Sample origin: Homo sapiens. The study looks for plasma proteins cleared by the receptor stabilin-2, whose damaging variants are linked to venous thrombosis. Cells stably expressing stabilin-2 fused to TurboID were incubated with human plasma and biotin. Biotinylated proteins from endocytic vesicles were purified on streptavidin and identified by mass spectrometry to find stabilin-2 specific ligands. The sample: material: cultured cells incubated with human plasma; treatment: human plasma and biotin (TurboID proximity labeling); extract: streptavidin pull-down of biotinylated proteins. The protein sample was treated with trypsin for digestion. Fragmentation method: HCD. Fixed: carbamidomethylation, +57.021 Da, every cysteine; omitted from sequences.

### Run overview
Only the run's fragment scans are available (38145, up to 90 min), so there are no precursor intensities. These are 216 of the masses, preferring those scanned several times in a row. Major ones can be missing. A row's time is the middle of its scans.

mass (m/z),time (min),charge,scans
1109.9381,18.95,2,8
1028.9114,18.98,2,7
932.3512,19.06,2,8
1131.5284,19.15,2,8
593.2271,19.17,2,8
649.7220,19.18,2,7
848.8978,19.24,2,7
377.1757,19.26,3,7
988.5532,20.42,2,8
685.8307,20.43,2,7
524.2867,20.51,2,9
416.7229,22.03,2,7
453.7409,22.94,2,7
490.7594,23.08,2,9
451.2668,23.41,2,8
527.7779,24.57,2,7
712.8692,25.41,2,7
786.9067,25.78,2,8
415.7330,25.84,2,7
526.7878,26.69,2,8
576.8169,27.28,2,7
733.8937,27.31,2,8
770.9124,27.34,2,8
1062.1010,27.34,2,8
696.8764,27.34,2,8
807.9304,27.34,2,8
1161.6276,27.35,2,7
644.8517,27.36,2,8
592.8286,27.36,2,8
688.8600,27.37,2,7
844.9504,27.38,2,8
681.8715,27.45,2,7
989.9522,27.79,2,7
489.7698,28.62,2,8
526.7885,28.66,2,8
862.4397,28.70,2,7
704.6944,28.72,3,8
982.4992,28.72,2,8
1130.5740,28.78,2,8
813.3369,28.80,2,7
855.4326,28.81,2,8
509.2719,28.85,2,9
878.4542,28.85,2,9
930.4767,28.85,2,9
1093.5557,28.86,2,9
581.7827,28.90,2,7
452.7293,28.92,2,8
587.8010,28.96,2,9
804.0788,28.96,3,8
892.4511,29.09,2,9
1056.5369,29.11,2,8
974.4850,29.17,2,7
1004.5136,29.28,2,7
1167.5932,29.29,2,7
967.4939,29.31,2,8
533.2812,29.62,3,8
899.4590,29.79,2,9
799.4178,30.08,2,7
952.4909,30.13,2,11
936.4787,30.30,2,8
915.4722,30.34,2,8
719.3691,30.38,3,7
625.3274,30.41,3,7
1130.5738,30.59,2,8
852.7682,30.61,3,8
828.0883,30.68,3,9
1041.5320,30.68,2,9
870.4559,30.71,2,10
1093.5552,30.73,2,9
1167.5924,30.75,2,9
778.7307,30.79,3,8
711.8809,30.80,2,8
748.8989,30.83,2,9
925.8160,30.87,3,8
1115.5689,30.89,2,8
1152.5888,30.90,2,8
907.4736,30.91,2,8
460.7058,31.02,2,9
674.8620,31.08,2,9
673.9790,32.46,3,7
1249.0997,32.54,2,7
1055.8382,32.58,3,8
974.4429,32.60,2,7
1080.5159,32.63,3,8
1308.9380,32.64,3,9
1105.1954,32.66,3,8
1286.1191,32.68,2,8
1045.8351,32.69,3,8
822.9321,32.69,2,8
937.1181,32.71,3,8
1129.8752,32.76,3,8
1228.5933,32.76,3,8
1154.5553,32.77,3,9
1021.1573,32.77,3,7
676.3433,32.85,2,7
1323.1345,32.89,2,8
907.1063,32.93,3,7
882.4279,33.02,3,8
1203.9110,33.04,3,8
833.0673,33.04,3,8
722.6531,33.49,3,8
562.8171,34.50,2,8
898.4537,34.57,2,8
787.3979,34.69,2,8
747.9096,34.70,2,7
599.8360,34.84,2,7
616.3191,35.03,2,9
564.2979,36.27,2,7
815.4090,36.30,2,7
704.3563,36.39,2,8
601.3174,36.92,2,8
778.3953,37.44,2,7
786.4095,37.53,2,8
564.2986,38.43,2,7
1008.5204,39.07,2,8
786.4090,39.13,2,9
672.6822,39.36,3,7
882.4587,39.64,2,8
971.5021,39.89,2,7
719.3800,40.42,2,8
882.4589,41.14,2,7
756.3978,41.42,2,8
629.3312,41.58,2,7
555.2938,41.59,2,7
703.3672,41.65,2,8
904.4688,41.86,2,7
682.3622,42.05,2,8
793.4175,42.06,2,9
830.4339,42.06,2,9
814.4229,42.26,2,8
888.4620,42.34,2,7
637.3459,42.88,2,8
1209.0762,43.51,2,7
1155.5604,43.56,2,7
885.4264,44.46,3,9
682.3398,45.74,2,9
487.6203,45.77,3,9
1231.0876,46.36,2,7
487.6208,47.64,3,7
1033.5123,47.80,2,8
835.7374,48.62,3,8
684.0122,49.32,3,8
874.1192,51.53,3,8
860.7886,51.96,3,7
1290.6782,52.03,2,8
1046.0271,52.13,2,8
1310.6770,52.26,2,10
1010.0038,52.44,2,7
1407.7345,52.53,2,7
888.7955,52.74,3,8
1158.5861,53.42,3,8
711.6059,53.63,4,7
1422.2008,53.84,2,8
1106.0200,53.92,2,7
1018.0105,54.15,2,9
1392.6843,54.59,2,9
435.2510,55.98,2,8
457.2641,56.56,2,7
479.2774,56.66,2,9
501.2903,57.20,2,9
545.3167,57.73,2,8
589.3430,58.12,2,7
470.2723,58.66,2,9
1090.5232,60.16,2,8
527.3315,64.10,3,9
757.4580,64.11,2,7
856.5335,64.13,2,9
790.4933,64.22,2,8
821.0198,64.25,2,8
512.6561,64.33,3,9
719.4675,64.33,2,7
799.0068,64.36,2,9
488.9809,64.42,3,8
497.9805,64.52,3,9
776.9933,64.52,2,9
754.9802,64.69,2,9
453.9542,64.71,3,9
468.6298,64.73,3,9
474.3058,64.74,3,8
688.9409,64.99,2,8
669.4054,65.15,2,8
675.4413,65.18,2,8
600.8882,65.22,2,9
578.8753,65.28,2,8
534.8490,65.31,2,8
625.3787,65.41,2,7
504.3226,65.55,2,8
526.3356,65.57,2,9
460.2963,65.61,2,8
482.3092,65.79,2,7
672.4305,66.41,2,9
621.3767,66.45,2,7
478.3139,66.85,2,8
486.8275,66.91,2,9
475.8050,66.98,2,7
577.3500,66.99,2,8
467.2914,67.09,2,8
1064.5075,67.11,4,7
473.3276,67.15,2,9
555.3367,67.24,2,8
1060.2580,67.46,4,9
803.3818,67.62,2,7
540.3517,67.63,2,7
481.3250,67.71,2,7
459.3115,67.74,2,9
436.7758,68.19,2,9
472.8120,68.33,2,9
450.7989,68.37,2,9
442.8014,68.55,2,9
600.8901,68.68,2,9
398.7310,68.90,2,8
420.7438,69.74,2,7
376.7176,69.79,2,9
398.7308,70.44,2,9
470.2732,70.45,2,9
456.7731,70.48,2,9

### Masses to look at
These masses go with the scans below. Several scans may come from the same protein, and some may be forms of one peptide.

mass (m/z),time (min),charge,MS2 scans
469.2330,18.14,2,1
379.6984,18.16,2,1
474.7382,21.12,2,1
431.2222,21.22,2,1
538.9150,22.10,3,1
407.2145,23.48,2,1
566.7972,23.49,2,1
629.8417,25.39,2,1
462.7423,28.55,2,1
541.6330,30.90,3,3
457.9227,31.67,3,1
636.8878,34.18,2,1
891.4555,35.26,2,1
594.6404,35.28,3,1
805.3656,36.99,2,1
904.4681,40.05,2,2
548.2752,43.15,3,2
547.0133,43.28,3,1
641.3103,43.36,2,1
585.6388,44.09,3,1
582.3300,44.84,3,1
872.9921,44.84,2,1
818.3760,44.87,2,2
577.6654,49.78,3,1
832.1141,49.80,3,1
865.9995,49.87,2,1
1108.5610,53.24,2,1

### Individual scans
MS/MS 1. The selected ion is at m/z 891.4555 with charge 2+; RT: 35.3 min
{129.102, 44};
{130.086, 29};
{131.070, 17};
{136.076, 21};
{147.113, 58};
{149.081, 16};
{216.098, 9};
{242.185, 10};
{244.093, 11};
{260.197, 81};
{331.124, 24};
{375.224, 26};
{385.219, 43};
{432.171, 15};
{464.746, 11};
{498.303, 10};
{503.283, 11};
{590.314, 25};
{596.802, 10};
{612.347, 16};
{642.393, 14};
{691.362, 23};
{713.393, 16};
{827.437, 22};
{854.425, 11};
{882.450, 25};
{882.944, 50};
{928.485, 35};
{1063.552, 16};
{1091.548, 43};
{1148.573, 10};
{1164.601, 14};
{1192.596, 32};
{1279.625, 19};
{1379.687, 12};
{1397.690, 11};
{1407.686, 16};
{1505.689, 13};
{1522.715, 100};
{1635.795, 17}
Peptide candidates:
* RLDINTNTYTSQDLK	0.99
Source protein: Nucleotide exchange factor SIL1 (SIL1, Q9H173)
Fragment assignments: 147.113: y(1), 260.197: y(2), 375.224: y(3), 503.283: y(4), 590.314: y(5), 691.362: y(6), 854.425: y(7), 1397.690: y(12), 385.219: b(3), 498.303: b(4), 612.347: b(5), 713.393: b(6), 827.437: b(7), 928.485: b(8), 464.746: b(8)^2, 1091.548: b(9), 1192.596: b(10), 596.802: b(10)^2, 1279.625: b(11), 1407.686: b(12), 1522.715: b(13), 1635.795: b(14), 129.102: y(1)-H2O, 130.086: y(1)-NH3, 242.185: y(2)-H2O, 1379.687: y(12)-H2O, 1505.689: b(13)-NH3, 1063.552: a(9), 1164.601: a(10), 882.450: p-H2O^2, 882.944: p-NH3^2, 216.098: int. NT, 244.093: int. QD, 331.124: int. SQD, 432.171: int. TSQD, 136.076: immonium Y

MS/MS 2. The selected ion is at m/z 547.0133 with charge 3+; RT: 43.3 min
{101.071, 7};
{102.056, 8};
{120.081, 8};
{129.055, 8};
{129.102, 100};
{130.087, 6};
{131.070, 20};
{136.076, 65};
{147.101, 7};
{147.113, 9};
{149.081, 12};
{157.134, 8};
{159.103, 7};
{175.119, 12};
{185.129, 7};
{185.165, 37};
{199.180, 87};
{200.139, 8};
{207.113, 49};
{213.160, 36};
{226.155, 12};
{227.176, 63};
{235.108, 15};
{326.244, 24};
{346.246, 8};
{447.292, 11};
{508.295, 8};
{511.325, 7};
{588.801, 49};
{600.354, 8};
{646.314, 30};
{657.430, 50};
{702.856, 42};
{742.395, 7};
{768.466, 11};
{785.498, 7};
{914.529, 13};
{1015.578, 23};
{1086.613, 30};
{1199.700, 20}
Peptide candidates:
* LLVILATEQPLTAKK via the M+1 peak	0.99
Source protein: Nucleotide exchange factor SIL1 (SIL1, Q9H173)
Fragment assignments: 147.113: y(1), 346.246: y(3), 447.292: y(4), 657.430: y(6), 914.529: y(8), 1015.578: y(9), 508.295: y(9)^2, 1086.613: y(10), 1199.700: y(11), 600.354: y(11)^2, 227.176: b(2), 326.244: b(3), 129.102: y(1)-H2O, 130.087: y(1)-NH3, 768.466: y(7)-NH3, 199.180: a(2), 157.134: int. LA-CO, 185.129: int. LA, 185.165: int. LV-CO, 200.139: int. AK, 213.160: int. LV, 511.325: int. PLTAK, 101.071: immonium Q, 102.056: immonium E

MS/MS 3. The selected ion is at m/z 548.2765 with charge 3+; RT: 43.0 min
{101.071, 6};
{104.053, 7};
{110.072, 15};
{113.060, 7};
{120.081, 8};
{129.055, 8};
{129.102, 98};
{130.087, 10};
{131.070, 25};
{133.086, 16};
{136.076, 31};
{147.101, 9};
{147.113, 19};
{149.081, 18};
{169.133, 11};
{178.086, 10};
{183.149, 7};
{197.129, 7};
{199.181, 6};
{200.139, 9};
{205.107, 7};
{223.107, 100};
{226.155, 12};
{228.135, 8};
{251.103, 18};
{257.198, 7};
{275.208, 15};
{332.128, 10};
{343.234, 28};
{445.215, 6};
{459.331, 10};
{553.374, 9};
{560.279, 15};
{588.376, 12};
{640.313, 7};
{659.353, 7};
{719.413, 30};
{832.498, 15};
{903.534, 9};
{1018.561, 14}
Peptide candidates:
* SYLNM[+15.9949]DAIMEAIKK	0.99
Source protein: Propionyl-CoA carboxylase alpha chain, mitochondrial (PCCA, P05165)
Fragment assignments: 147.113: y(1), 275.208: y(2), 459.331: y(4), 588.376: y(5), 719.413: y(6), 832.498: y(7), 903.534: y(8), 1018.561: y(9), 251.103: b(2), 129.102: y(1)-H2O, 130.087: y(1)-NH3, 257.198: y(2)-H2O, 223.107: a(2), 200.139: int. LN-CO, 228.135: int. LN, 332.128: int. MEA, 445.215: int. AIME, 104.053: immonium M, 136.076: immonium Y

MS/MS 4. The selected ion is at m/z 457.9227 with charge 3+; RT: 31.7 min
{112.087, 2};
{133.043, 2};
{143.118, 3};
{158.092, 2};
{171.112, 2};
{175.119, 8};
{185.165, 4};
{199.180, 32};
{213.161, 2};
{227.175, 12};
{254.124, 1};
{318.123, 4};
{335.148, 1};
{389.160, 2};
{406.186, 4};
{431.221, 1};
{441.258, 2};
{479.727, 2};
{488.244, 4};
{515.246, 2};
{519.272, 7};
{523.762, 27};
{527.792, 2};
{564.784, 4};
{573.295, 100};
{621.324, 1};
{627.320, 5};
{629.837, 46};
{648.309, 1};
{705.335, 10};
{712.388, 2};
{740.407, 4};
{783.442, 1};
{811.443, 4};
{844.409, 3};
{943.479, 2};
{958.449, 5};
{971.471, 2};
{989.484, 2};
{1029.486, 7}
Peptide candidates:
* ILVANRGEIACR	0.99
Source protein: Propionyl-CoA carboxylase alpha chain, mitochondrial (PCCA, P05165)
Fragment assignments: 175.119: y(1), 335.148: y(2), 406.186: y(3), 519.272: y(4), 648.309: y(5), 705.335: y(6), 431.221: y(7)^2, 488.244: y(8)^2, 523.762: y(9)^2, 573.295: y(10)^2, 629.837: y(11)^2, 227.175: b(2), 158.092: y(1)-NH3, 318.123: y(2)-NH3, 389.160: y(3)-NH3, 844.409: y(7)-NH3, 958.449: y(8)-NH3, 479.727: y(8)-NH3^2, 1029.486: y(9)-NH3, 515.246: y(9)-NH3^2, 564.784: y(10)-NH3^2, 621.324: y(11)-NH3^2, 199.180: a(2), 143.118: int. VA-CO, 171.112: int. VA, 185.165: int. LV-CO, 213.161: int. LV, 441.258: int. VANR, 112.087: immonium R-NH3, 133.043: immonium C(cam)

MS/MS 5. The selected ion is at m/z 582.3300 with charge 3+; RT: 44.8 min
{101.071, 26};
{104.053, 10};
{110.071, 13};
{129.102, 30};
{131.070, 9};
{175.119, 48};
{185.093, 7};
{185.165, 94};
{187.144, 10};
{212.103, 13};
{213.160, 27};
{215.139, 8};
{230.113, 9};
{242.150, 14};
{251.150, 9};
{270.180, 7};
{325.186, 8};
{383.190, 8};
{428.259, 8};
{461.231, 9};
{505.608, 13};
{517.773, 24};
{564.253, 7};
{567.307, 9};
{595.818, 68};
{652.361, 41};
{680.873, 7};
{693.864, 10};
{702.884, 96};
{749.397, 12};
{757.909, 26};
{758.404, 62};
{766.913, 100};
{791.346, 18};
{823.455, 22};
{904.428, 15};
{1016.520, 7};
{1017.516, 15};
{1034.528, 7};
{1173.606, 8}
Peptide candidates:
* VLQTLGVLLTTCRDR	0.99
Source protein: Nucleotide exchange factor SIL1 (SIL1, Q9H173)
Fragment assignments: 175.119: y(1), 461.231: y(7)^2, 517.773: y(8)^2, 567.307: y(9)^2, 595.818: y(10)^2, 652.361: y(11)^2, 702.884: y(12)^2, 766.913: y(13)^2, 823.455: y(14)^2, 213.160: b(2), 791.346: y(6)-NH3, 904.428: y(7)-NH3, 1016.520: y(8)-H2O, 1017.516: y(8)-NH3, 1173.606: y(10)-NH3, 757.909: y(13)-H2O^2, 758.404: y(13)-NH3^2, 185.165: a(2), 187.144: int. TL-CO, 212.103: int. QT-H2O, 215.139: int. TL, 230.113: int. QT, 242.150: int. LQ, 270.180: int. LGV, 101.071: immonium Q

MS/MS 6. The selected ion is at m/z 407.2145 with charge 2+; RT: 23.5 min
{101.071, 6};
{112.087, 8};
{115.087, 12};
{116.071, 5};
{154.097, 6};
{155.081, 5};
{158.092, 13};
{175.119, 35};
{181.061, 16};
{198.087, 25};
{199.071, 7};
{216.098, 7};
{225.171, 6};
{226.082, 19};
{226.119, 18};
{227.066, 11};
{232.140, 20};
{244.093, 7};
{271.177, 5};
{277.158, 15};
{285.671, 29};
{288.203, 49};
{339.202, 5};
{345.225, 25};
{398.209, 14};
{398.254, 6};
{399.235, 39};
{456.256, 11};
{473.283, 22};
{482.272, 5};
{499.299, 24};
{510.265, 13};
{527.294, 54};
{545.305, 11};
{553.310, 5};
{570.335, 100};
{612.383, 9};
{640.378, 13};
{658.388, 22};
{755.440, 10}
Peptide candidates:
* QDPQLGR	0.99
Source protein: Nucleotide exchange factor SIL1 (SIL1, Q9H173)
Fragment assignments: 175.119: y(1), 232.140: y(2), 345.225: y(3), 473.283: y(4), 570.335: y(5), 285.671: y(5)^2, 244.093: b(2), 158.092: y(1)-NH3, 456.256: y(4)-NH3, 553.310: y(5)-NH3, 277.158: y(5)-NH3^2, 226.082: b(2)-H2O, 227.066: b(2)-NH3, 101.071: a(1), 216.098: a(2), 398.209: p-H2O^2, 226.119: int. PQ, 339.202: int. PQL, 112.087: immonium R-NH3
Apparently also in the isolation window: RLEAGLR, charge 2, m/z 407.75; its peaks: 288.203: y(2), 399.235: b(3), 527.294: b(5), 545.305: y(5), 640.378: b(6), 658.388: y(6)

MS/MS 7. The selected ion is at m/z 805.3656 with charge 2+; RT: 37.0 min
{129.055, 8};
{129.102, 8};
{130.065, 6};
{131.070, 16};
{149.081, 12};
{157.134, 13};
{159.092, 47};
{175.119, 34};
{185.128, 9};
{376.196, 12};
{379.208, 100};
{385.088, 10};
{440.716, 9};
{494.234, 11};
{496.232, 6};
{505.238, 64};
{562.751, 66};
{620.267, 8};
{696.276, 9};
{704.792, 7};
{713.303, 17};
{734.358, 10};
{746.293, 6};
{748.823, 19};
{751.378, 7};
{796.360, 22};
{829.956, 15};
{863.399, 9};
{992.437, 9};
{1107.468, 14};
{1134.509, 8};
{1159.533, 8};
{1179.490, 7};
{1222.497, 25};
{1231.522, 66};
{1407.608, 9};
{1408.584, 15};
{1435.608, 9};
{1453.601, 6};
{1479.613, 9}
Peptide candidates:
* IAWDDEETRDGFR	0.99
Source protein: Propionyl-CoA carboxylase alpha chain, mitochondrial (PCCA, P05165)
Fragment assignments: 175.119: y(1), 379.208: y(3), 494.234: y(4), 751.378: y(6), 376.196: y(6)^2, 440.716: y(7)^2, 505.238: y(8)^2, 562.751: y(9)^2, 620.267: y(10)^2, 713.303: y(11)^2, 748.823: y(12)^2, 185.128: b(2), 1231.522: b(10), 1435.608: b(12), 734.358: y(6)-NH3, 863.399: y(7)-NH3, 992.437: y(8)-NH3, 496.232: y(8)-H2O^2, 1107.468: y(9)-NH3, 1222.497: y(10)-NH3, 1408.584: y(11)-NH3, 704.792: y(11)-NH3^2, 1479.613: y(12)-NH3, 157.134: a(2), 1407.608: a(12), 796.360: p-H2O^2, 159.092: immonium W

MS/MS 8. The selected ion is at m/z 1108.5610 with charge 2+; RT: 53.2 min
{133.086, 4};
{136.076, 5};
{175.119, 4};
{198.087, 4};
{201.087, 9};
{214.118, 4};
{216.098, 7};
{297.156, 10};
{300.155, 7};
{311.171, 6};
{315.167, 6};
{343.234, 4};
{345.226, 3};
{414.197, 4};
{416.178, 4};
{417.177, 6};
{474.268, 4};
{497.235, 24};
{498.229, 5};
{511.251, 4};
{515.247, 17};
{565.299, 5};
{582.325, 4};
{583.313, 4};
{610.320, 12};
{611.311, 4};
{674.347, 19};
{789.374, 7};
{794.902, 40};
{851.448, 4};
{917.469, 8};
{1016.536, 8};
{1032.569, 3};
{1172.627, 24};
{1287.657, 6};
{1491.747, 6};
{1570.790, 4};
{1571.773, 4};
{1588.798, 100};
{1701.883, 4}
Peptide candidates:
* AEVNTIPGFDGVVKDAEEAVR	0.99
Source protein: Propionyl-CoA carboxylase alpha chain, mitochondrial (PCCA, P05165)
Fragment assignments: 175.119: y(1), 345.226: y(3), 474.268: y(4), 674.347: y(6), 789.374: y(7), 917.469: y(8), 1016.536: y(9), 1172.627: y(11), 1287.657: y(12), 1491.747: y(14), 1588.798: y(15), 794.902: y(15)^2, 1701.883: y(16), 851.448: y(16)^2, 201.087: b(2), 300.155: b(3), 414.197: b(4), 515.247: b(5), 1570.790: y(15)-H2O, 1571.773: y(15)-NH3, 497.235: b(5)-H2O, 610.320: b(6)-H2O, 198.087: int. NT-H2O, 214.118: int. VN, 216.098: int. NT, 297.156: int. VNT-H2O, 315.167: int. VNT, 417.177: int. PGFD

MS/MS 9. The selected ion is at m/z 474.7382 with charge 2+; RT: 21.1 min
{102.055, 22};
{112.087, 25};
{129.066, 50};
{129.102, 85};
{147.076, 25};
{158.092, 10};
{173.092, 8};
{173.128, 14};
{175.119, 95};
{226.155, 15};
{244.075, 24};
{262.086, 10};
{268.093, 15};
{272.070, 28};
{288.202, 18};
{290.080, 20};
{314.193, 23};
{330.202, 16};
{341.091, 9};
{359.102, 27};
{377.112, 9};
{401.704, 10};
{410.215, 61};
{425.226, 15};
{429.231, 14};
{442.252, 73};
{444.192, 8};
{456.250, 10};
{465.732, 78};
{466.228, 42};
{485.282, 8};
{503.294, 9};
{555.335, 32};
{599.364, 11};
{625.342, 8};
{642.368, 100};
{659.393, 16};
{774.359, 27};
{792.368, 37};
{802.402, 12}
Peptide candidates:
* ECSIQRR	0.99
Source protein: Propionyl-CoA carboxylase alpha chain, mitochondrial (PCCA, P05165)
Fragment assignments: 175.119: y(1), 659.393: y(5), 330.202: y(5)^2, 410.215: y(6)^2, 290.080: b(2), 377.112: b(3), 774.359: b(6), 158.092: y(1)-NH3, 314.193: y(2)-NH3, 442.252: y(3)-NH3, 555.335: y(4)-NH3, 642.368: y(5)-NH3, 802.402: y(6)-NH3, 401.704: y(6)-NH3^2, 272.070: b(2)-H2O, 359.102: b(3)-H2O, 102.055: a(1), 262.086: a(2), 465.732: p-H2O^2, 466.228: p-NH3^2, 485.282: int. SIQR, 112.087: immonium R-NH3

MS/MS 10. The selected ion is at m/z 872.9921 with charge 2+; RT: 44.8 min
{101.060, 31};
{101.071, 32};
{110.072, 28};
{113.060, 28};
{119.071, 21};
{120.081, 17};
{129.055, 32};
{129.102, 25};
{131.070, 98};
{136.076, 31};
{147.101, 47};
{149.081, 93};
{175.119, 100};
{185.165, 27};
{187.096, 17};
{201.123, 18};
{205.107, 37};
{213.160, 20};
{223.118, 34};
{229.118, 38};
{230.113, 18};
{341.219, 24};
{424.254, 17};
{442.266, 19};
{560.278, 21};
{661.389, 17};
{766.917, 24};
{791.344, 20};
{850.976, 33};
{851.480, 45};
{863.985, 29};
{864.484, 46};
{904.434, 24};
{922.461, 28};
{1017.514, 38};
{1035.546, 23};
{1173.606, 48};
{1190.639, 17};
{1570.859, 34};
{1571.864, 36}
Same neutral mass as scan 5, at another charge and at about the same time. Recurring here: that scan's b(2), y(1) and y(13)^2.
Peptide candidates:
* VLQTLGVLLTTCRDR	0.90
Source protein: Nucleotide exchange factor SIL1 (SIL1, Q9H173)
Fragment assignments: 175.119: y(1), 1190.639: y(10), 766.917: y(13)^2, 213.160: b(2), 341.219: b(3), 442.266: b(4), 1570.859: b(14), 791.344: y(6)-NH3, 904.434: y(7)-NH3, 1017.514: y(8)-NH3, 1173.606: y(10)-NH3, 424.254: b(4)-H2O, 185.165: a(2), 863.985: p-H2O^2, 864.484: p-NH3^2, 101.071: immonium Q, 1571.864: b(14) 13C

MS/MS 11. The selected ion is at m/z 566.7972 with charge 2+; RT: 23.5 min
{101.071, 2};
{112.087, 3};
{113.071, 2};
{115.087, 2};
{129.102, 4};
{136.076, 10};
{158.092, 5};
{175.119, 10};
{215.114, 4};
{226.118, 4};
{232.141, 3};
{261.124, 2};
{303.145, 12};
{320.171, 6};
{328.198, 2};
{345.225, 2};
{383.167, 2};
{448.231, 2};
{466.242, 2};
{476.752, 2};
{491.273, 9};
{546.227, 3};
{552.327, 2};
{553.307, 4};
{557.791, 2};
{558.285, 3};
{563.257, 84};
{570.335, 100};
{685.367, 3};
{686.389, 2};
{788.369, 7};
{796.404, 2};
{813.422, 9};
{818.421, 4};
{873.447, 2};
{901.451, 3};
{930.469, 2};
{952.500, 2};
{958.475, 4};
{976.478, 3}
Against scan 6, the neutral mass is about 319.17 Da heavier. Shared peaks include scan 6's y(1), y(2), y(3) and y(5). Shifted by that mass: scan 6's b(2) to 563.257 (b(4) here).
Peptide candidates:
* YRQDPQLGR	0.99
Source protein: Nucleotide exchange factor SIL1 (SIL1, Q9H173)
Fragment assignments: 175.119: y(1), 232.141: y(2), 345.225: y(3), 570.335: y(5), 685.367: y(6), 813.422: y(7), 320.171: b(2), 448.231: b(3), 563.257: b(4), 788.369: b(6), 901.451: b(7), 958.475: b(8), 158.092: y(1)-NH3, 215.114: y(2)-NH3, 328.198: y(3)-NH3, 553.307: y(5)-NH3, 952.500: y(8)-NH3, 476.752: y(8)-NH3^2, 303.145: b(2)-NH3, 546.227: b(4)-NH3, 557.791: p-H2O^2, 558.285: p-NH3^2, 226.118: int. PQ, 101.071: immonium Q, 112.087: immonium R-NH3, 136.076: immonium Y

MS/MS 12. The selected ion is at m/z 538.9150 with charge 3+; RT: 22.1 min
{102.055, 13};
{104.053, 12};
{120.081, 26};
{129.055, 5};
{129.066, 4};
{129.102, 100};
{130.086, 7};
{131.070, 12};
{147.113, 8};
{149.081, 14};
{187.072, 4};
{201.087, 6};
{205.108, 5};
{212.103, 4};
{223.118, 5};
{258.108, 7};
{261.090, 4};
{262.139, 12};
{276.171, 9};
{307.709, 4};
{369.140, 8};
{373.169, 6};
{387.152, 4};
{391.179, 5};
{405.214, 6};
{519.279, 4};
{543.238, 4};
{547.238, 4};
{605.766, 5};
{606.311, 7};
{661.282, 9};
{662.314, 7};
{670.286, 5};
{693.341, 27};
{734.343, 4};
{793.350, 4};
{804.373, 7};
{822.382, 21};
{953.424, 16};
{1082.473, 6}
Peptide candidates:
* FKEGAEMESSKEDK	0.99
Source protein: Nucleotide exchange factor SIL1 (SIL1, Q9H173)
Fragment assignments: 147.113: y(1), 262.139: y(2), 391.179: y(3), 519.279: y(4), 606.311: y(5), 693.341: y(6), 822.382: y(7), 953.424: y(8), 1082.473: y(9), 605.766: y(11)^2, 670.286: y(12)^2, 734.343: y(13)^2, 276.171: b(2), 405.214: b(3), 662.314: b(6), 793.350: b(7), 129.102: y(1)-H2O, 130.086: y(1)-NH3, 373.169: y(3)-H2O, 804.373: y(7)-H2O, 661.282: y(12)-H2O^2, 129.066: int. GA, 187.072: int. EG, 201.087: int. AE, 258.108: int. EGA, 261.090: int. EM, 387.152: int. EGAE, 102.055: immonium E, 104.053: immonium M, 120.081: immonium F

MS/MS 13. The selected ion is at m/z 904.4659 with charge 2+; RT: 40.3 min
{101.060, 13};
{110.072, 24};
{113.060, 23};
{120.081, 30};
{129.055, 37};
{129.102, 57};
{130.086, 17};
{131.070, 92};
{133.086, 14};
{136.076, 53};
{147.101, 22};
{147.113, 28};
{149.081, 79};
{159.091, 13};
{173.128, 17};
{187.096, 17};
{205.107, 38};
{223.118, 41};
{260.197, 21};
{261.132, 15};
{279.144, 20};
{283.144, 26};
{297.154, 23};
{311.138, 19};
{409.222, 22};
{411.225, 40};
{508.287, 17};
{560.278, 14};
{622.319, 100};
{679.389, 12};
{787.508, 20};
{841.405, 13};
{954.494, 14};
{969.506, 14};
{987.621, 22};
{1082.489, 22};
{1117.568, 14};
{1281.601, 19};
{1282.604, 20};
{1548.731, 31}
Peptide candidates: none found

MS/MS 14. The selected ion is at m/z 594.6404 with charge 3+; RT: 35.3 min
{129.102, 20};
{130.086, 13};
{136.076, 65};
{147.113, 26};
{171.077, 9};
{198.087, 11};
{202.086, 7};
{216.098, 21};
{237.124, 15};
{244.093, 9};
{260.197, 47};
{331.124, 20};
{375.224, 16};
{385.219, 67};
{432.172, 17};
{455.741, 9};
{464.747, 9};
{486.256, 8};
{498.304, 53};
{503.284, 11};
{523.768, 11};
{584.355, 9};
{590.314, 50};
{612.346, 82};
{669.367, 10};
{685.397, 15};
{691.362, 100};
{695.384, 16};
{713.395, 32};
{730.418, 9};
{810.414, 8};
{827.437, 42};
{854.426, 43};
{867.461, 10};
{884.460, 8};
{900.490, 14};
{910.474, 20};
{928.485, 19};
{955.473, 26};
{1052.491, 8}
Same neutral mass as scan 1, in a different charge state and at about the same time. The peaks in common include scan 1's b(8)^2, y(1), y(2), y(3), y(4), y(5), y(6) and y(7).
Peptide candidates:
* RLDINTNTYTSQDLK	0.99
Source protein: Nucleotide exchange factor SIL1 (SIL1, Q9H173)
Fragment assignments: 147.113: y(1), 260.197: y(2), 375.224: y(3), 503.284: y(4), 590.314: y(5), 691.362: y(6), 854.426: y(7), 955.473: y(8), 385.219: b(3), 498.304: b(4), 612.346: b(5), 713.395: b(6), 827.437: b(7), 928.485: b(8), 464.747: b(8)^2, 129.102: y(1)-H2O, 130.086: y(1)-NH3, 486.256: y(4)-NH3, 1052.491: y(9)-NH3, 695.384: b(6)-H2O, 810.414: b(7)-NH3, 910.474: b(8)-H2O, 455.741: b(8)-H2O^2, 584.355: a(5), 685.397: a(6), 900.490: a(8), 198.087: int. NT-H2O, 216.098: int. NT, 244.093: int. QD, 331.124: int. SQD, 432.172: int. TSQD, 136.076: immonium Y

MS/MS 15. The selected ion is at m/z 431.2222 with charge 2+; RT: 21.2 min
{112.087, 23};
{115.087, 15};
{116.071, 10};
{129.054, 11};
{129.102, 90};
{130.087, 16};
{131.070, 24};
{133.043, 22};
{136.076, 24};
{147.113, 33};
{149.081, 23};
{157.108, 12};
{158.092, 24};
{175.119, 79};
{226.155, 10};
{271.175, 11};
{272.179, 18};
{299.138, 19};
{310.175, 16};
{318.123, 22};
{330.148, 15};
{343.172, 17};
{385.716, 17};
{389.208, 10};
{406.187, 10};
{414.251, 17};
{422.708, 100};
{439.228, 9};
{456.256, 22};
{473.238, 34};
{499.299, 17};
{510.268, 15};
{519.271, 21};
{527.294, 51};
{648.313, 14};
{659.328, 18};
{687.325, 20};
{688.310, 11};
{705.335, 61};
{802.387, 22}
Relative to scan 4, this peptide measures about 510.32 Da lighter. The peaks in common include that scan's y(1), y(3), y(4), y(5) and y(6).
Peptide candidates:
* RGEIACR	0.99
Source protein: Propionyl-CoA carboxylase alpha chain, mitochondrial (PCCA, P05165) (or a close relative)
Fragment assignments: 175.119: y(1), 406.187: y(3), 519.271: y(4), 648.313: y(5), 705.335: y(6), 343.172: b(3), 456.256: b(4), 527.294: b(5), 687.325: b(6), 157.108: y(1)-H2O, 158.092: y(1)-NH3, 318.123: y(2)-NH3, 688.310: y(6)-NH3, 439.228: b(4)-NH3, 510.268: b(5)-NH3, 499.299: a(5), 659.328: a(6), 422.708: p-NH3^2, 112.087: immonium R-NH3, 133.043: immonium C(cam)

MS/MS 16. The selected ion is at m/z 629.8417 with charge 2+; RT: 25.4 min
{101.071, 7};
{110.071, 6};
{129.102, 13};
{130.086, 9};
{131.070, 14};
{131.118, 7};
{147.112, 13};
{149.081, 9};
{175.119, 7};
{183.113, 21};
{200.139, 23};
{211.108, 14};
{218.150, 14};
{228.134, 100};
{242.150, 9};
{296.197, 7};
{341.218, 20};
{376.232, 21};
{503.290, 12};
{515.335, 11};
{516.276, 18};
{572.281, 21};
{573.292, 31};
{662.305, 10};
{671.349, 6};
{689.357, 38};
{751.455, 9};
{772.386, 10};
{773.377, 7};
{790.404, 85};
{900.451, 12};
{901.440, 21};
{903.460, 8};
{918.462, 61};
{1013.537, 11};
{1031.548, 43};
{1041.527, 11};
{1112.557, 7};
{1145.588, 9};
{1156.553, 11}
Peptide candidates:
* LNLQTGEREAK	0.99
Source protein: Nucleotide exchange factor SIL1 (SIL1, Q9H173)
Fragment assignments: 147.112: y(1), 218.150: y(2), 503.290: y(4), 689.357: y(6), 790.404: y(7), 918.462: y(8), 1031.548: y(9), 516.276: y(9)^2, 1145.588: y(10), 228.134: b(2), 341.218: b(3), 1041.527: b(9), 129.102: y(1)-H2O, 130.086: y(1)-NH3, 671.349: y(6)-H2O, 772.386: y(7)-H2O, 773.377: y(7)-NH3, 900.451: y(8)-H2O, 901.440: y(8)-NH3, 1013.537: y(9)-H2O, 211.108: b(2)-NH3, 200.139: a(2), 242.150: int. LQ, 101.071: immonium Q

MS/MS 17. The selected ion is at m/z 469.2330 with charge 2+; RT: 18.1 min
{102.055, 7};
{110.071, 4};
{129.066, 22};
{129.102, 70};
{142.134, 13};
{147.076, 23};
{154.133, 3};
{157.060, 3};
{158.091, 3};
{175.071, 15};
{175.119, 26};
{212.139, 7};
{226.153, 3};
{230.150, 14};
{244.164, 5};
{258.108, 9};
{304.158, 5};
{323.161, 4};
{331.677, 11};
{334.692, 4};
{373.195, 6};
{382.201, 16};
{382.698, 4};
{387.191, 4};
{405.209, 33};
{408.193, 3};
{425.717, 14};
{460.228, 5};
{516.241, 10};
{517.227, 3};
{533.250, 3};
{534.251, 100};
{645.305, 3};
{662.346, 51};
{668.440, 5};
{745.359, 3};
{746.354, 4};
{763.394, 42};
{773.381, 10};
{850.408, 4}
Peptide candidates:
* SSTKETER	0.99
Source protein: Nucleotide exchange factor SIL1 (SIL1, Q9H173)
Fragment assignments: 175.119: y(1), 304.158: y(2), 405.209: y(3), 534.251: y(4), 662.346: y(5), 331.677: y(5)^2, 763.394: y(6), 382.201: y(6)^2, 425.717: y(7)^2, 175.071: b(2), 533.250: b(5), 158.091: y(1)-NH3, 516.241: y(4)-H2O, 517.227: y(4)-NH3, 323.161: y(5)-NH3^2, 373.195: y(6)-H2O^2, 157.060: b(2)-H2O, 258.108: b(3)-H2O, 387.191: b(4)-NH3, 147.076: a(2), 460.228: p-H2O^2, 212.139: int. TK-H2O, 230.150: int. TK, 102.055: immonium E

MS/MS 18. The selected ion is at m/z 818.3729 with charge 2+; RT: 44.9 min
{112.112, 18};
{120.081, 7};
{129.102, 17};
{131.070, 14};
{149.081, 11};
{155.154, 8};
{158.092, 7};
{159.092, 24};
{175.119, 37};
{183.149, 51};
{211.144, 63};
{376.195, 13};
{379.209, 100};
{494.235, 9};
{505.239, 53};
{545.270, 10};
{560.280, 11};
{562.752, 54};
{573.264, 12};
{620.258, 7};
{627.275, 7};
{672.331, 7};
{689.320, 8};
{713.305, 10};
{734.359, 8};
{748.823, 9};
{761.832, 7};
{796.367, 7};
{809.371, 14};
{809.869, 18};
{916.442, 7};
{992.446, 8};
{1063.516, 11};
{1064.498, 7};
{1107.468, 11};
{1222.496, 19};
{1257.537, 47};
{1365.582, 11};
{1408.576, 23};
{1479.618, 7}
Compared with scan 7, this peptide measures about 26.01 Da heavier. The peaks in common include scan 7's y(1), y(3), y(4), y(6)^2, y(8)^2, y(9)^2, y(11)^2 and y(12)^2. Moved by the same mass: that scan's b(2) to 211.144, b(10) to 1257.537.
Peptide candidates:
* [+26.0157]-IAWDDEETRDGFR	0.85
Source protein: Propionyl-CoA carboxylase alpha chain, mitochondrial (PCCA, P05165)
Fragment assignments: 175.119: y(1), 379.209: y(3), 494.235: y(4), 376.195: y(6)^2, 505.239: y(8)^2, 562.752: y(9)^2, 713.305: y(11)^2, 748.823: y(12)^2, 211.144: b(2), 627.275: b(5), 1257.537: b(10), 158.092: y(1)-NH3, 734.359: y(6)-NH3, 992.446: y(8)-NH3, 1107.468: y(9)-NH3, 1222.496: y(10)-NH3, 1408.576: y(11)-NH3, 1479.618: y(12)-NH3, 112.112: a(1), 183.149: a(2), 809.371: p-H2O^2, 120.081: immonium F, 159.092: immonium W, 809.869: p-H2O^2 13C

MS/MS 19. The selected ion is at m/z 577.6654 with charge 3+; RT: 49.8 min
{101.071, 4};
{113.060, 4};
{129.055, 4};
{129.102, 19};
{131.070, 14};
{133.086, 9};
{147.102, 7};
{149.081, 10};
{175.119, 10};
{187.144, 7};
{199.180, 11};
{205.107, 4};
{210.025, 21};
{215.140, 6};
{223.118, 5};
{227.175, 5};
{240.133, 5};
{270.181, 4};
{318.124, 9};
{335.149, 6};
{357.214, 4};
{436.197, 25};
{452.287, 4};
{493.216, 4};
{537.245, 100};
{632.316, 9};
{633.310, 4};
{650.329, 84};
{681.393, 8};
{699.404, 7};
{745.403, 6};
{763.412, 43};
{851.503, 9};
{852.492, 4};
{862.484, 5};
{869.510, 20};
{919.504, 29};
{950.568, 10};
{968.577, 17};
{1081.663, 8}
Peptide candidates:
* EKVLQTLGVLLTTCR	0.99
Source protein: Nucleotide exchange factor SIL1 (SIL1, Q9H173)
Fragment assignments: 175.119: y(1), 335.149: y(2), 436.197: y(3), 537.245: y(4), 650.329: y(5), 763.412: y(6), 862.484: y(7), 919.504: y(8), 357.214: b(3), 699.404: b(6), 869.510: b(8), 968.577: b(9), 1081.663: b(10), 318.124: y(2)-NH3, 632.316: y(5)-H2O, 745.403: y(6)-H2O, 240.133: b(2)-H2O, 452.287: b(4)-H2O, 681.393: b(6)-H2O, 851.503: b(8)-H2O, 950.568: b(9)-H2O, 187.144: int. TL-CO, 199.180: int. LL-CO, 215.140: int. TL, 227.175: int. LL, 270.181: int. LGV, 101.071: immonium Q

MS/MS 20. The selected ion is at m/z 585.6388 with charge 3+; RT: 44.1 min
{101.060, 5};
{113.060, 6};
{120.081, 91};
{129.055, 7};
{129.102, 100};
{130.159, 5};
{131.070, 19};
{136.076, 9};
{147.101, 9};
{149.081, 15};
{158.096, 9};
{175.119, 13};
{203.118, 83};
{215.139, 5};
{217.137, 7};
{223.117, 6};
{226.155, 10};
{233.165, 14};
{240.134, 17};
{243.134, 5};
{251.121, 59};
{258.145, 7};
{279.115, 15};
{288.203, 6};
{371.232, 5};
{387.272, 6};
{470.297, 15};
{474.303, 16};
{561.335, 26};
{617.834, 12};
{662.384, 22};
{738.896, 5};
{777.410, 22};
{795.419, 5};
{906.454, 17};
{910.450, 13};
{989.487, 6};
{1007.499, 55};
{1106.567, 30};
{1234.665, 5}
Peptide candidates:
* FMLEKVTEDTSSVLR	0.99
Source protein: Propionyl-CoA carboxylase alpha chain, mitochondrial (PCCA, P05165)
Fragment assignments: 175.119: y(1), 288.203: y(2), 387.272: y(3), 474.303: y(4), 561.335: y(5), 662.384: y(6), 777.410: y(7), 906.454: y(8), 1007.499: y(9), 1106.567: y(10), 1234.665: y(11), 617.834: y(11)^2, 738.896: y(13)^2, 279.115: b(2), 989.487: y(9)-H2O, 795.419: y(14)-H2O^2, 251.121: a(2), 215.139: int. LE-CO, 240.134: int. EK-H2O, 243.134: int. LE, 258.145: int. EK, 371.232: int. LEK, 470.297: int. LEKV, 120.081: immonium F

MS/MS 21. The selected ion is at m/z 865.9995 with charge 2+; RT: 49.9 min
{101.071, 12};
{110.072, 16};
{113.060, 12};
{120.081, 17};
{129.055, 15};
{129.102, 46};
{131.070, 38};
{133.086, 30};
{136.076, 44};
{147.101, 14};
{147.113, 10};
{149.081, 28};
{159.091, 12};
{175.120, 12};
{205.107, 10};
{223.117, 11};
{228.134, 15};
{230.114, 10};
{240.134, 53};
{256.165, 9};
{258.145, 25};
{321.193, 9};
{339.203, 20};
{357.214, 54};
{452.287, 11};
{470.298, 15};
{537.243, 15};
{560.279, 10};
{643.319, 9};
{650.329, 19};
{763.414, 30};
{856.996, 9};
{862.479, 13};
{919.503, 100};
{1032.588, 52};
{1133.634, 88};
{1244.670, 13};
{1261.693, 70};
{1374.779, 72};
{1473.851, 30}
Same neutral mass as scan 19, in a different charge state and at about the same time. The peaks in common include scan 19's b(3), y(1), y(4), y(5), y(6), y(7) and y(8).
Peptide candidates:
* EKVLQTLGVLLTTCR	0.99
Source protein: Nucleotide exchange factor SIL1 (SIL1, Q9H173)
Fragment assignments: 175.120: y(1), 537.243: y(4), 650.329: y(5), 763.414: y(6), 862.479: y(7), 919.503: y(8), 1032.588: y(9), 1133.634: y(10), 1261.693: y(11), 1374.779: y(12), 1473.851: y(13), 258.145: b(2), 357.214: b(3), 470.298: b(4), 1244.670: y(11)-NH3, 240.134: b(2)-H2O, 339.203: b(3)-H2O, 452.287: b(4)-H2O, 856.996: p-H2O^2, 230.114: int. QT, 101.071: immonium Q

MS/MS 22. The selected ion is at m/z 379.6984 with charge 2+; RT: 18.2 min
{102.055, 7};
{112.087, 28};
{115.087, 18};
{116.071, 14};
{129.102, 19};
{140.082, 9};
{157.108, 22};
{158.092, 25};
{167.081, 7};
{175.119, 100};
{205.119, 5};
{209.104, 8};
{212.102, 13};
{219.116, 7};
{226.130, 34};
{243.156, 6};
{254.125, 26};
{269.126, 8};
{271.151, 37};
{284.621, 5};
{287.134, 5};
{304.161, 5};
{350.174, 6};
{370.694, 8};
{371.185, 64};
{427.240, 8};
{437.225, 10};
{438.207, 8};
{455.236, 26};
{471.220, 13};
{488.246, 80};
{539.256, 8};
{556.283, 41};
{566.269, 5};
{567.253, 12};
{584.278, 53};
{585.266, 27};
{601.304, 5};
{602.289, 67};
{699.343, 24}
Peptide candidates:
* RGGSPER	0.60
* RGGPSER	0.35
The peaks leave doubt about the order of one residue pair.
Source protein: Membrane-associated guanylate kinase, WW and PDZ domain-containing protein 1 (MAGI1, Q96QZ7), if the peptide is right
Fragment assignments (top candidate): 175.119: y(1), 304.161: y(2), 488.246: y(4), 602.289: y(6), 271.151: b(3), 455.236: b(5), 584.278: b(6), 157.108: y(1)-H2O, 158.092: y(1)-NH3, 287.134: y(2)-NH3, 471.220: y(4)-NH3, 585.266: y(6)-NH3, 254.125: b(3)-NH3, 437.225: b(5)-H2O, 438.207: b(5)-NH3, 219.116: b(5)-H2O^2, 566.269: b(6)-H2O, 567.253: b(6)-NH3, 243.156: a(3), 427.240: a(5), 556.283: a(6), 370.694: p-H2O^2, 371.185: p-NH3^2, 102.055: immonium E, 112.087: immonium R-NH3

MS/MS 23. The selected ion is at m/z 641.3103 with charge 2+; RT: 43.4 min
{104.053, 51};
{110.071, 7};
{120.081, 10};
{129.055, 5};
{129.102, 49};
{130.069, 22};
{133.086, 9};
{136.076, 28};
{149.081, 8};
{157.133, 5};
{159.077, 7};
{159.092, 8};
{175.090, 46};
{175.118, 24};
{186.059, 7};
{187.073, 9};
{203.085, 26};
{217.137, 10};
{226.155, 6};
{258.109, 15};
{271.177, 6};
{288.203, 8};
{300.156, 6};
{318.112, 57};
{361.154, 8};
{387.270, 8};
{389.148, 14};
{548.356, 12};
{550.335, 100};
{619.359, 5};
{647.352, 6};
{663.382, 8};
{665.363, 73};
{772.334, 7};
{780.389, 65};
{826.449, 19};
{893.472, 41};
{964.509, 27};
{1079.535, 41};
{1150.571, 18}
Peptide candidates:
* MADALDN[+0.9840]YVIR	0.99
Source protein: Propionyl-CoA carboxylase alpha chain, mitochondrial (PCCA, P05165)
Fragment assignments: 175.118: y(1), 288.203: y(2), 387.270: y(3), 550.335: y(4), 665.363: y(5), 780.389: y(6), 893.472: y(7), 964.509: y(8), 1079.535: y(9), 1150.571: y(10), 203.085: b(2), 318.112: b(3), 389.148: b(4), 271.177: y(2)-NH3, 175.090: a(2), 361.154: a(4), 159.077: int. AD-CO, 187.073: int. AD, 258.109: int. ADA, 300.156: int. DAL, 104.053: immonium M, 136.076: immonium Y

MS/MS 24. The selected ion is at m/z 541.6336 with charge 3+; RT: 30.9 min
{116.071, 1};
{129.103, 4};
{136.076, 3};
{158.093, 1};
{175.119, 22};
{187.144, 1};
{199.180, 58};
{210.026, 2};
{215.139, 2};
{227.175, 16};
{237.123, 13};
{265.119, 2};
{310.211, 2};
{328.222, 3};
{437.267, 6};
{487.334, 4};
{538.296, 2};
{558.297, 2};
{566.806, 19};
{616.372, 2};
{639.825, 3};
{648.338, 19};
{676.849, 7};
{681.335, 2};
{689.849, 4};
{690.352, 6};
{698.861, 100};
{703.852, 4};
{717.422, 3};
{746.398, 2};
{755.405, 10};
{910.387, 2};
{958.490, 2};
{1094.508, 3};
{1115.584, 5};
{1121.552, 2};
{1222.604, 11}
Peptide candidates:
* LITYGSDRTEALKR	0.99
Source protein: Propionyl-CoA carboxylase alpha chain, mitochondrial (PCCA, P05165)
Fragment assignments: 175.119: y(1), 487.334: y(4), 616.372: y(5), 717.422: y(6), 437.267: y(7)^2, 538.296: y(9)^2, 566.806: y(10)^2, 648.338: y(11)^2, 698.861: y(12)^2, 755.405: y(13)^2, 227.175: b(2), 328.222: b(3), 158.093: y(1)-NH3, 1115.584: y(10)-NH3, 558.297: y(10)-NH3^2, 639.825: y(11)-NH3^2, 689.849: y(12)-H2O^2, 690.352: y(12)-NH3^2, 746.398: y(13)-H2O^2, 310.211: b(3)-H2O, 199.180: a(2), 187.144: int. IT-CO, 215.139: int. IT, 237.123: int. TY-CO, 265.119: int. TY, 136.076: immonium Y

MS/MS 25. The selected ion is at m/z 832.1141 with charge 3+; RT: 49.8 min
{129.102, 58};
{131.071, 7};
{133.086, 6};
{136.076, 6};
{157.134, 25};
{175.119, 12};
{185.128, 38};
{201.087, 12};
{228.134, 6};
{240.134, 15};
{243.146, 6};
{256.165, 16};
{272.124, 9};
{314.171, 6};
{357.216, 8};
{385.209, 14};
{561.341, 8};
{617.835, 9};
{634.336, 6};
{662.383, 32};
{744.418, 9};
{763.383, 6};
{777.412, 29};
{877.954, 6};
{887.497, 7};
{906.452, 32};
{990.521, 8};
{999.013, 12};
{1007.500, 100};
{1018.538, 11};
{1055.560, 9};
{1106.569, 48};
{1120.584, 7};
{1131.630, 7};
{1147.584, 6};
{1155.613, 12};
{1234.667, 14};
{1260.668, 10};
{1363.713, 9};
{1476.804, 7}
Compared with scan 20, this peptide measures about 739.43 Da heavier. The peaks in common include scan 20's y(5), y(6), y(7), y(8), y(9), y(10), y(11) and y(11)^2. Shifted by that mass: scan 20's b(2) to 1018.538 (b(9) here).
Peptide candidates:
* LAAELNKFMLEKVTEDTSSVLR	0.99
Source protein: Propionyl-CoA carboxylase alpha chain, mitochondrial (PCCA, P05165)
Fragment assignments: 175.119: y(1), 561.341: y(5), 662.383: y(6), 777.412: y(7), 906.452: y(8), 1007.500: y(9), 1106.569: y(10), 1234.667: y(11), 617.835: y(11)^2, 1363.713: y(12), 877.954: y(15)^2, 1055.560: y(18)^2, 1155.613: y(20)^2, 185.128: b(2), 256.165: b(3), 385.209: b(4), 887.497: b(8), 1018.538: b(9), 1131.630: b(10), 1260.668: b(11), 744.418: b(13)^2, 157.134: a(2), 357.216: a(4), 201.087: int. AE, 228.134: int. LN, 243.146: int. NK, 272.124: int. AAE, 314.171: int. AEL

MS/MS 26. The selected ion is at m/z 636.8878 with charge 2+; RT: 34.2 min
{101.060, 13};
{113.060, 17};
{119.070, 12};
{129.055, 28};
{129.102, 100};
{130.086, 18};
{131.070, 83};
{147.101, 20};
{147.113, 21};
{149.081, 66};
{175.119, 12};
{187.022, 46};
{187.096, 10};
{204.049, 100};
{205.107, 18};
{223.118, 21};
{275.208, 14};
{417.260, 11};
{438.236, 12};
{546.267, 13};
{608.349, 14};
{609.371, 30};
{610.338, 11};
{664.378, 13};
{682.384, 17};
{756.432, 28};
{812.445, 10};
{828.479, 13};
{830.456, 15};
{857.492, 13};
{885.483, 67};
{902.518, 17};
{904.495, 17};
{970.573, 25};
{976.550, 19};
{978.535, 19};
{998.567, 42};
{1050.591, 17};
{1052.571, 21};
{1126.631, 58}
Peptide candidates:
* LFRPIEELKK	0.99
Source protein: Nucleotide exchange factor SIL1 (SIL1, Q9H173)
Fragment assignments: 147.113: y(1), 275.208: y(2), 417.260: b(3), 885.483: b(7), 998.567: b(8), 129.102: y(1)-H2O, 130.086: y(1)-NH3, 857.492: a(7), 970.573: a(8)

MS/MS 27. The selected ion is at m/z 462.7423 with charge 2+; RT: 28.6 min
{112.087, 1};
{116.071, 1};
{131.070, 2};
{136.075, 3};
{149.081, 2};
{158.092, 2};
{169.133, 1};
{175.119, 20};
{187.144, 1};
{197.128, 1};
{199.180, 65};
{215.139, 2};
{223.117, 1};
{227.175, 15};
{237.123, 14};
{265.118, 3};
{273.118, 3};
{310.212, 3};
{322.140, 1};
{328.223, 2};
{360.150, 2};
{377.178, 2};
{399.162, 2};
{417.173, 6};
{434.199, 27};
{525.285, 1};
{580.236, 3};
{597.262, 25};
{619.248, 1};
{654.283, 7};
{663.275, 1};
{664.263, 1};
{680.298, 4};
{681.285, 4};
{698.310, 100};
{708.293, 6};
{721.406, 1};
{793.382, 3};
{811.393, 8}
Relative to scan 24, the neutral mass is about 698.41 Da lighter. The peaks in common include scan 24's b(2), b(3) and y(1).
Peptide candidates:
* LITYGSDR	0.99
Source protein: Propionyl-CoA carboxylase alpha chain, mitochondrial (PCCA, P05165)
Fragment assignments: 175.119: y(1), 377.178: y(3), 434.199: y(4), 597.262: y(5), 698.310: y(6), 811.393: y(7), 227.175: b(2), 328.223: b(3), 158.092: y(1)-NH3, 273.118: y(2)-NH3, 360.150: y(3)-NH3, 417.173: y(4)-NH3, 580.236: y(5)-NH3, 680.298: y(6)-H2O, 681.285: y(6)-NH3, 793.382: y(7)-H2O, 310.212: b(3)-H2O, 199.180: a(2), 187.144: int. IT-CO, 197.128: int. IT-H2O, 215.139: int. IT, 237.123: int. TY-CO, 265.118: int. TY, 322.140: int. TYG, 112.087: immonium R-NH3, 136.075: immonium Y

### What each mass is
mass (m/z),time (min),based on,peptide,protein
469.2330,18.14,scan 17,SSTKETER,SIL1
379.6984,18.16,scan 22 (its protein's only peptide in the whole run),RGGSPER (uncertain),"MAGI1, if the peptide is right (rests on one peptide)"
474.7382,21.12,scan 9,ECSIQRR,PCCA
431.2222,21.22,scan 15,RGEIACR,PCCA (or a close relative)
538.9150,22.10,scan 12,FKEGAEMESSKEDK,SIL1
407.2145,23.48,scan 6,QDPQLGR,SIL1
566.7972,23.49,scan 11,YRQDPQLGR,SIL1
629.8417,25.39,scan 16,LNLQTGEREAK,SIL1
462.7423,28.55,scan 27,LITYGSDR,PCCA
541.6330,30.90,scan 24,LITYGSDRTEALKR,PCCA
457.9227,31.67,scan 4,ILVANRGEIACR,PCCA
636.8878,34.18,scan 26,LFRPIEELKK,SIL1
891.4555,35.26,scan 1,RLDINTNTYTSQDLK,SIL1
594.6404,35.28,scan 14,RLDINTNTYTSQDLK,SIL1
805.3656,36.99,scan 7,IAWDDEETRDGFR,PCCA
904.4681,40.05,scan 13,unknown,-
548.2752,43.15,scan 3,SYLNM[+15.9949]DAIMEAIKK,PCCA
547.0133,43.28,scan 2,LLVILATEQPLTAKK via the M+1 peak,SIL1
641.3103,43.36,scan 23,MADALDN[+0.9840]YVIR,PCCA
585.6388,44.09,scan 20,FMLEKVTEDTSSVLR,PCCA
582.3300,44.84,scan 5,VLQTLGVLLTTCRDR,SIL1
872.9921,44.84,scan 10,VLQTLGVLLTTCRDR,SIL1
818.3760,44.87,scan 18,[+26.0157]-IAWDDEETRDGFR,PCCA
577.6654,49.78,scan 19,EKVLQTLGVLLTTCR,SIL1
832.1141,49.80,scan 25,LAAELNKFMLEKVTEDTSSVLR,PCCA
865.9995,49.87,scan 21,EKVLQTLGVLLTTCR,SIL1
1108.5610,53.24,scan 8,AEVNTIPGFDGVVKDAEEAVR,PCCA

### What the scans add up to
- Scans 1, 2, 5, 6, 10, 11, 12, 14, 16, 17, 19, 21 and 26: 10 peptides of Nucleotide exchange factor SIL1 (SIL1, Q9H173). These scans cover residues 46-53, 93-103, 118-132, 138-151, 160-169, 273-287 and 395-420 of its 461 residues.
- Scans 3, 4, 7, 8, 9, 15, 18, 20, 23, 24, 25 and 27: 11 peptides of Propionyl-CoA carboxylase alpha chain, mitochondrial (PCCA, P05165). These scans cover residues 66-77, 120-133, 187-207, 231-243, 289-295, 452-476 and 642-663 of its 728 residues. 1 of the peptides could also come from a close relative.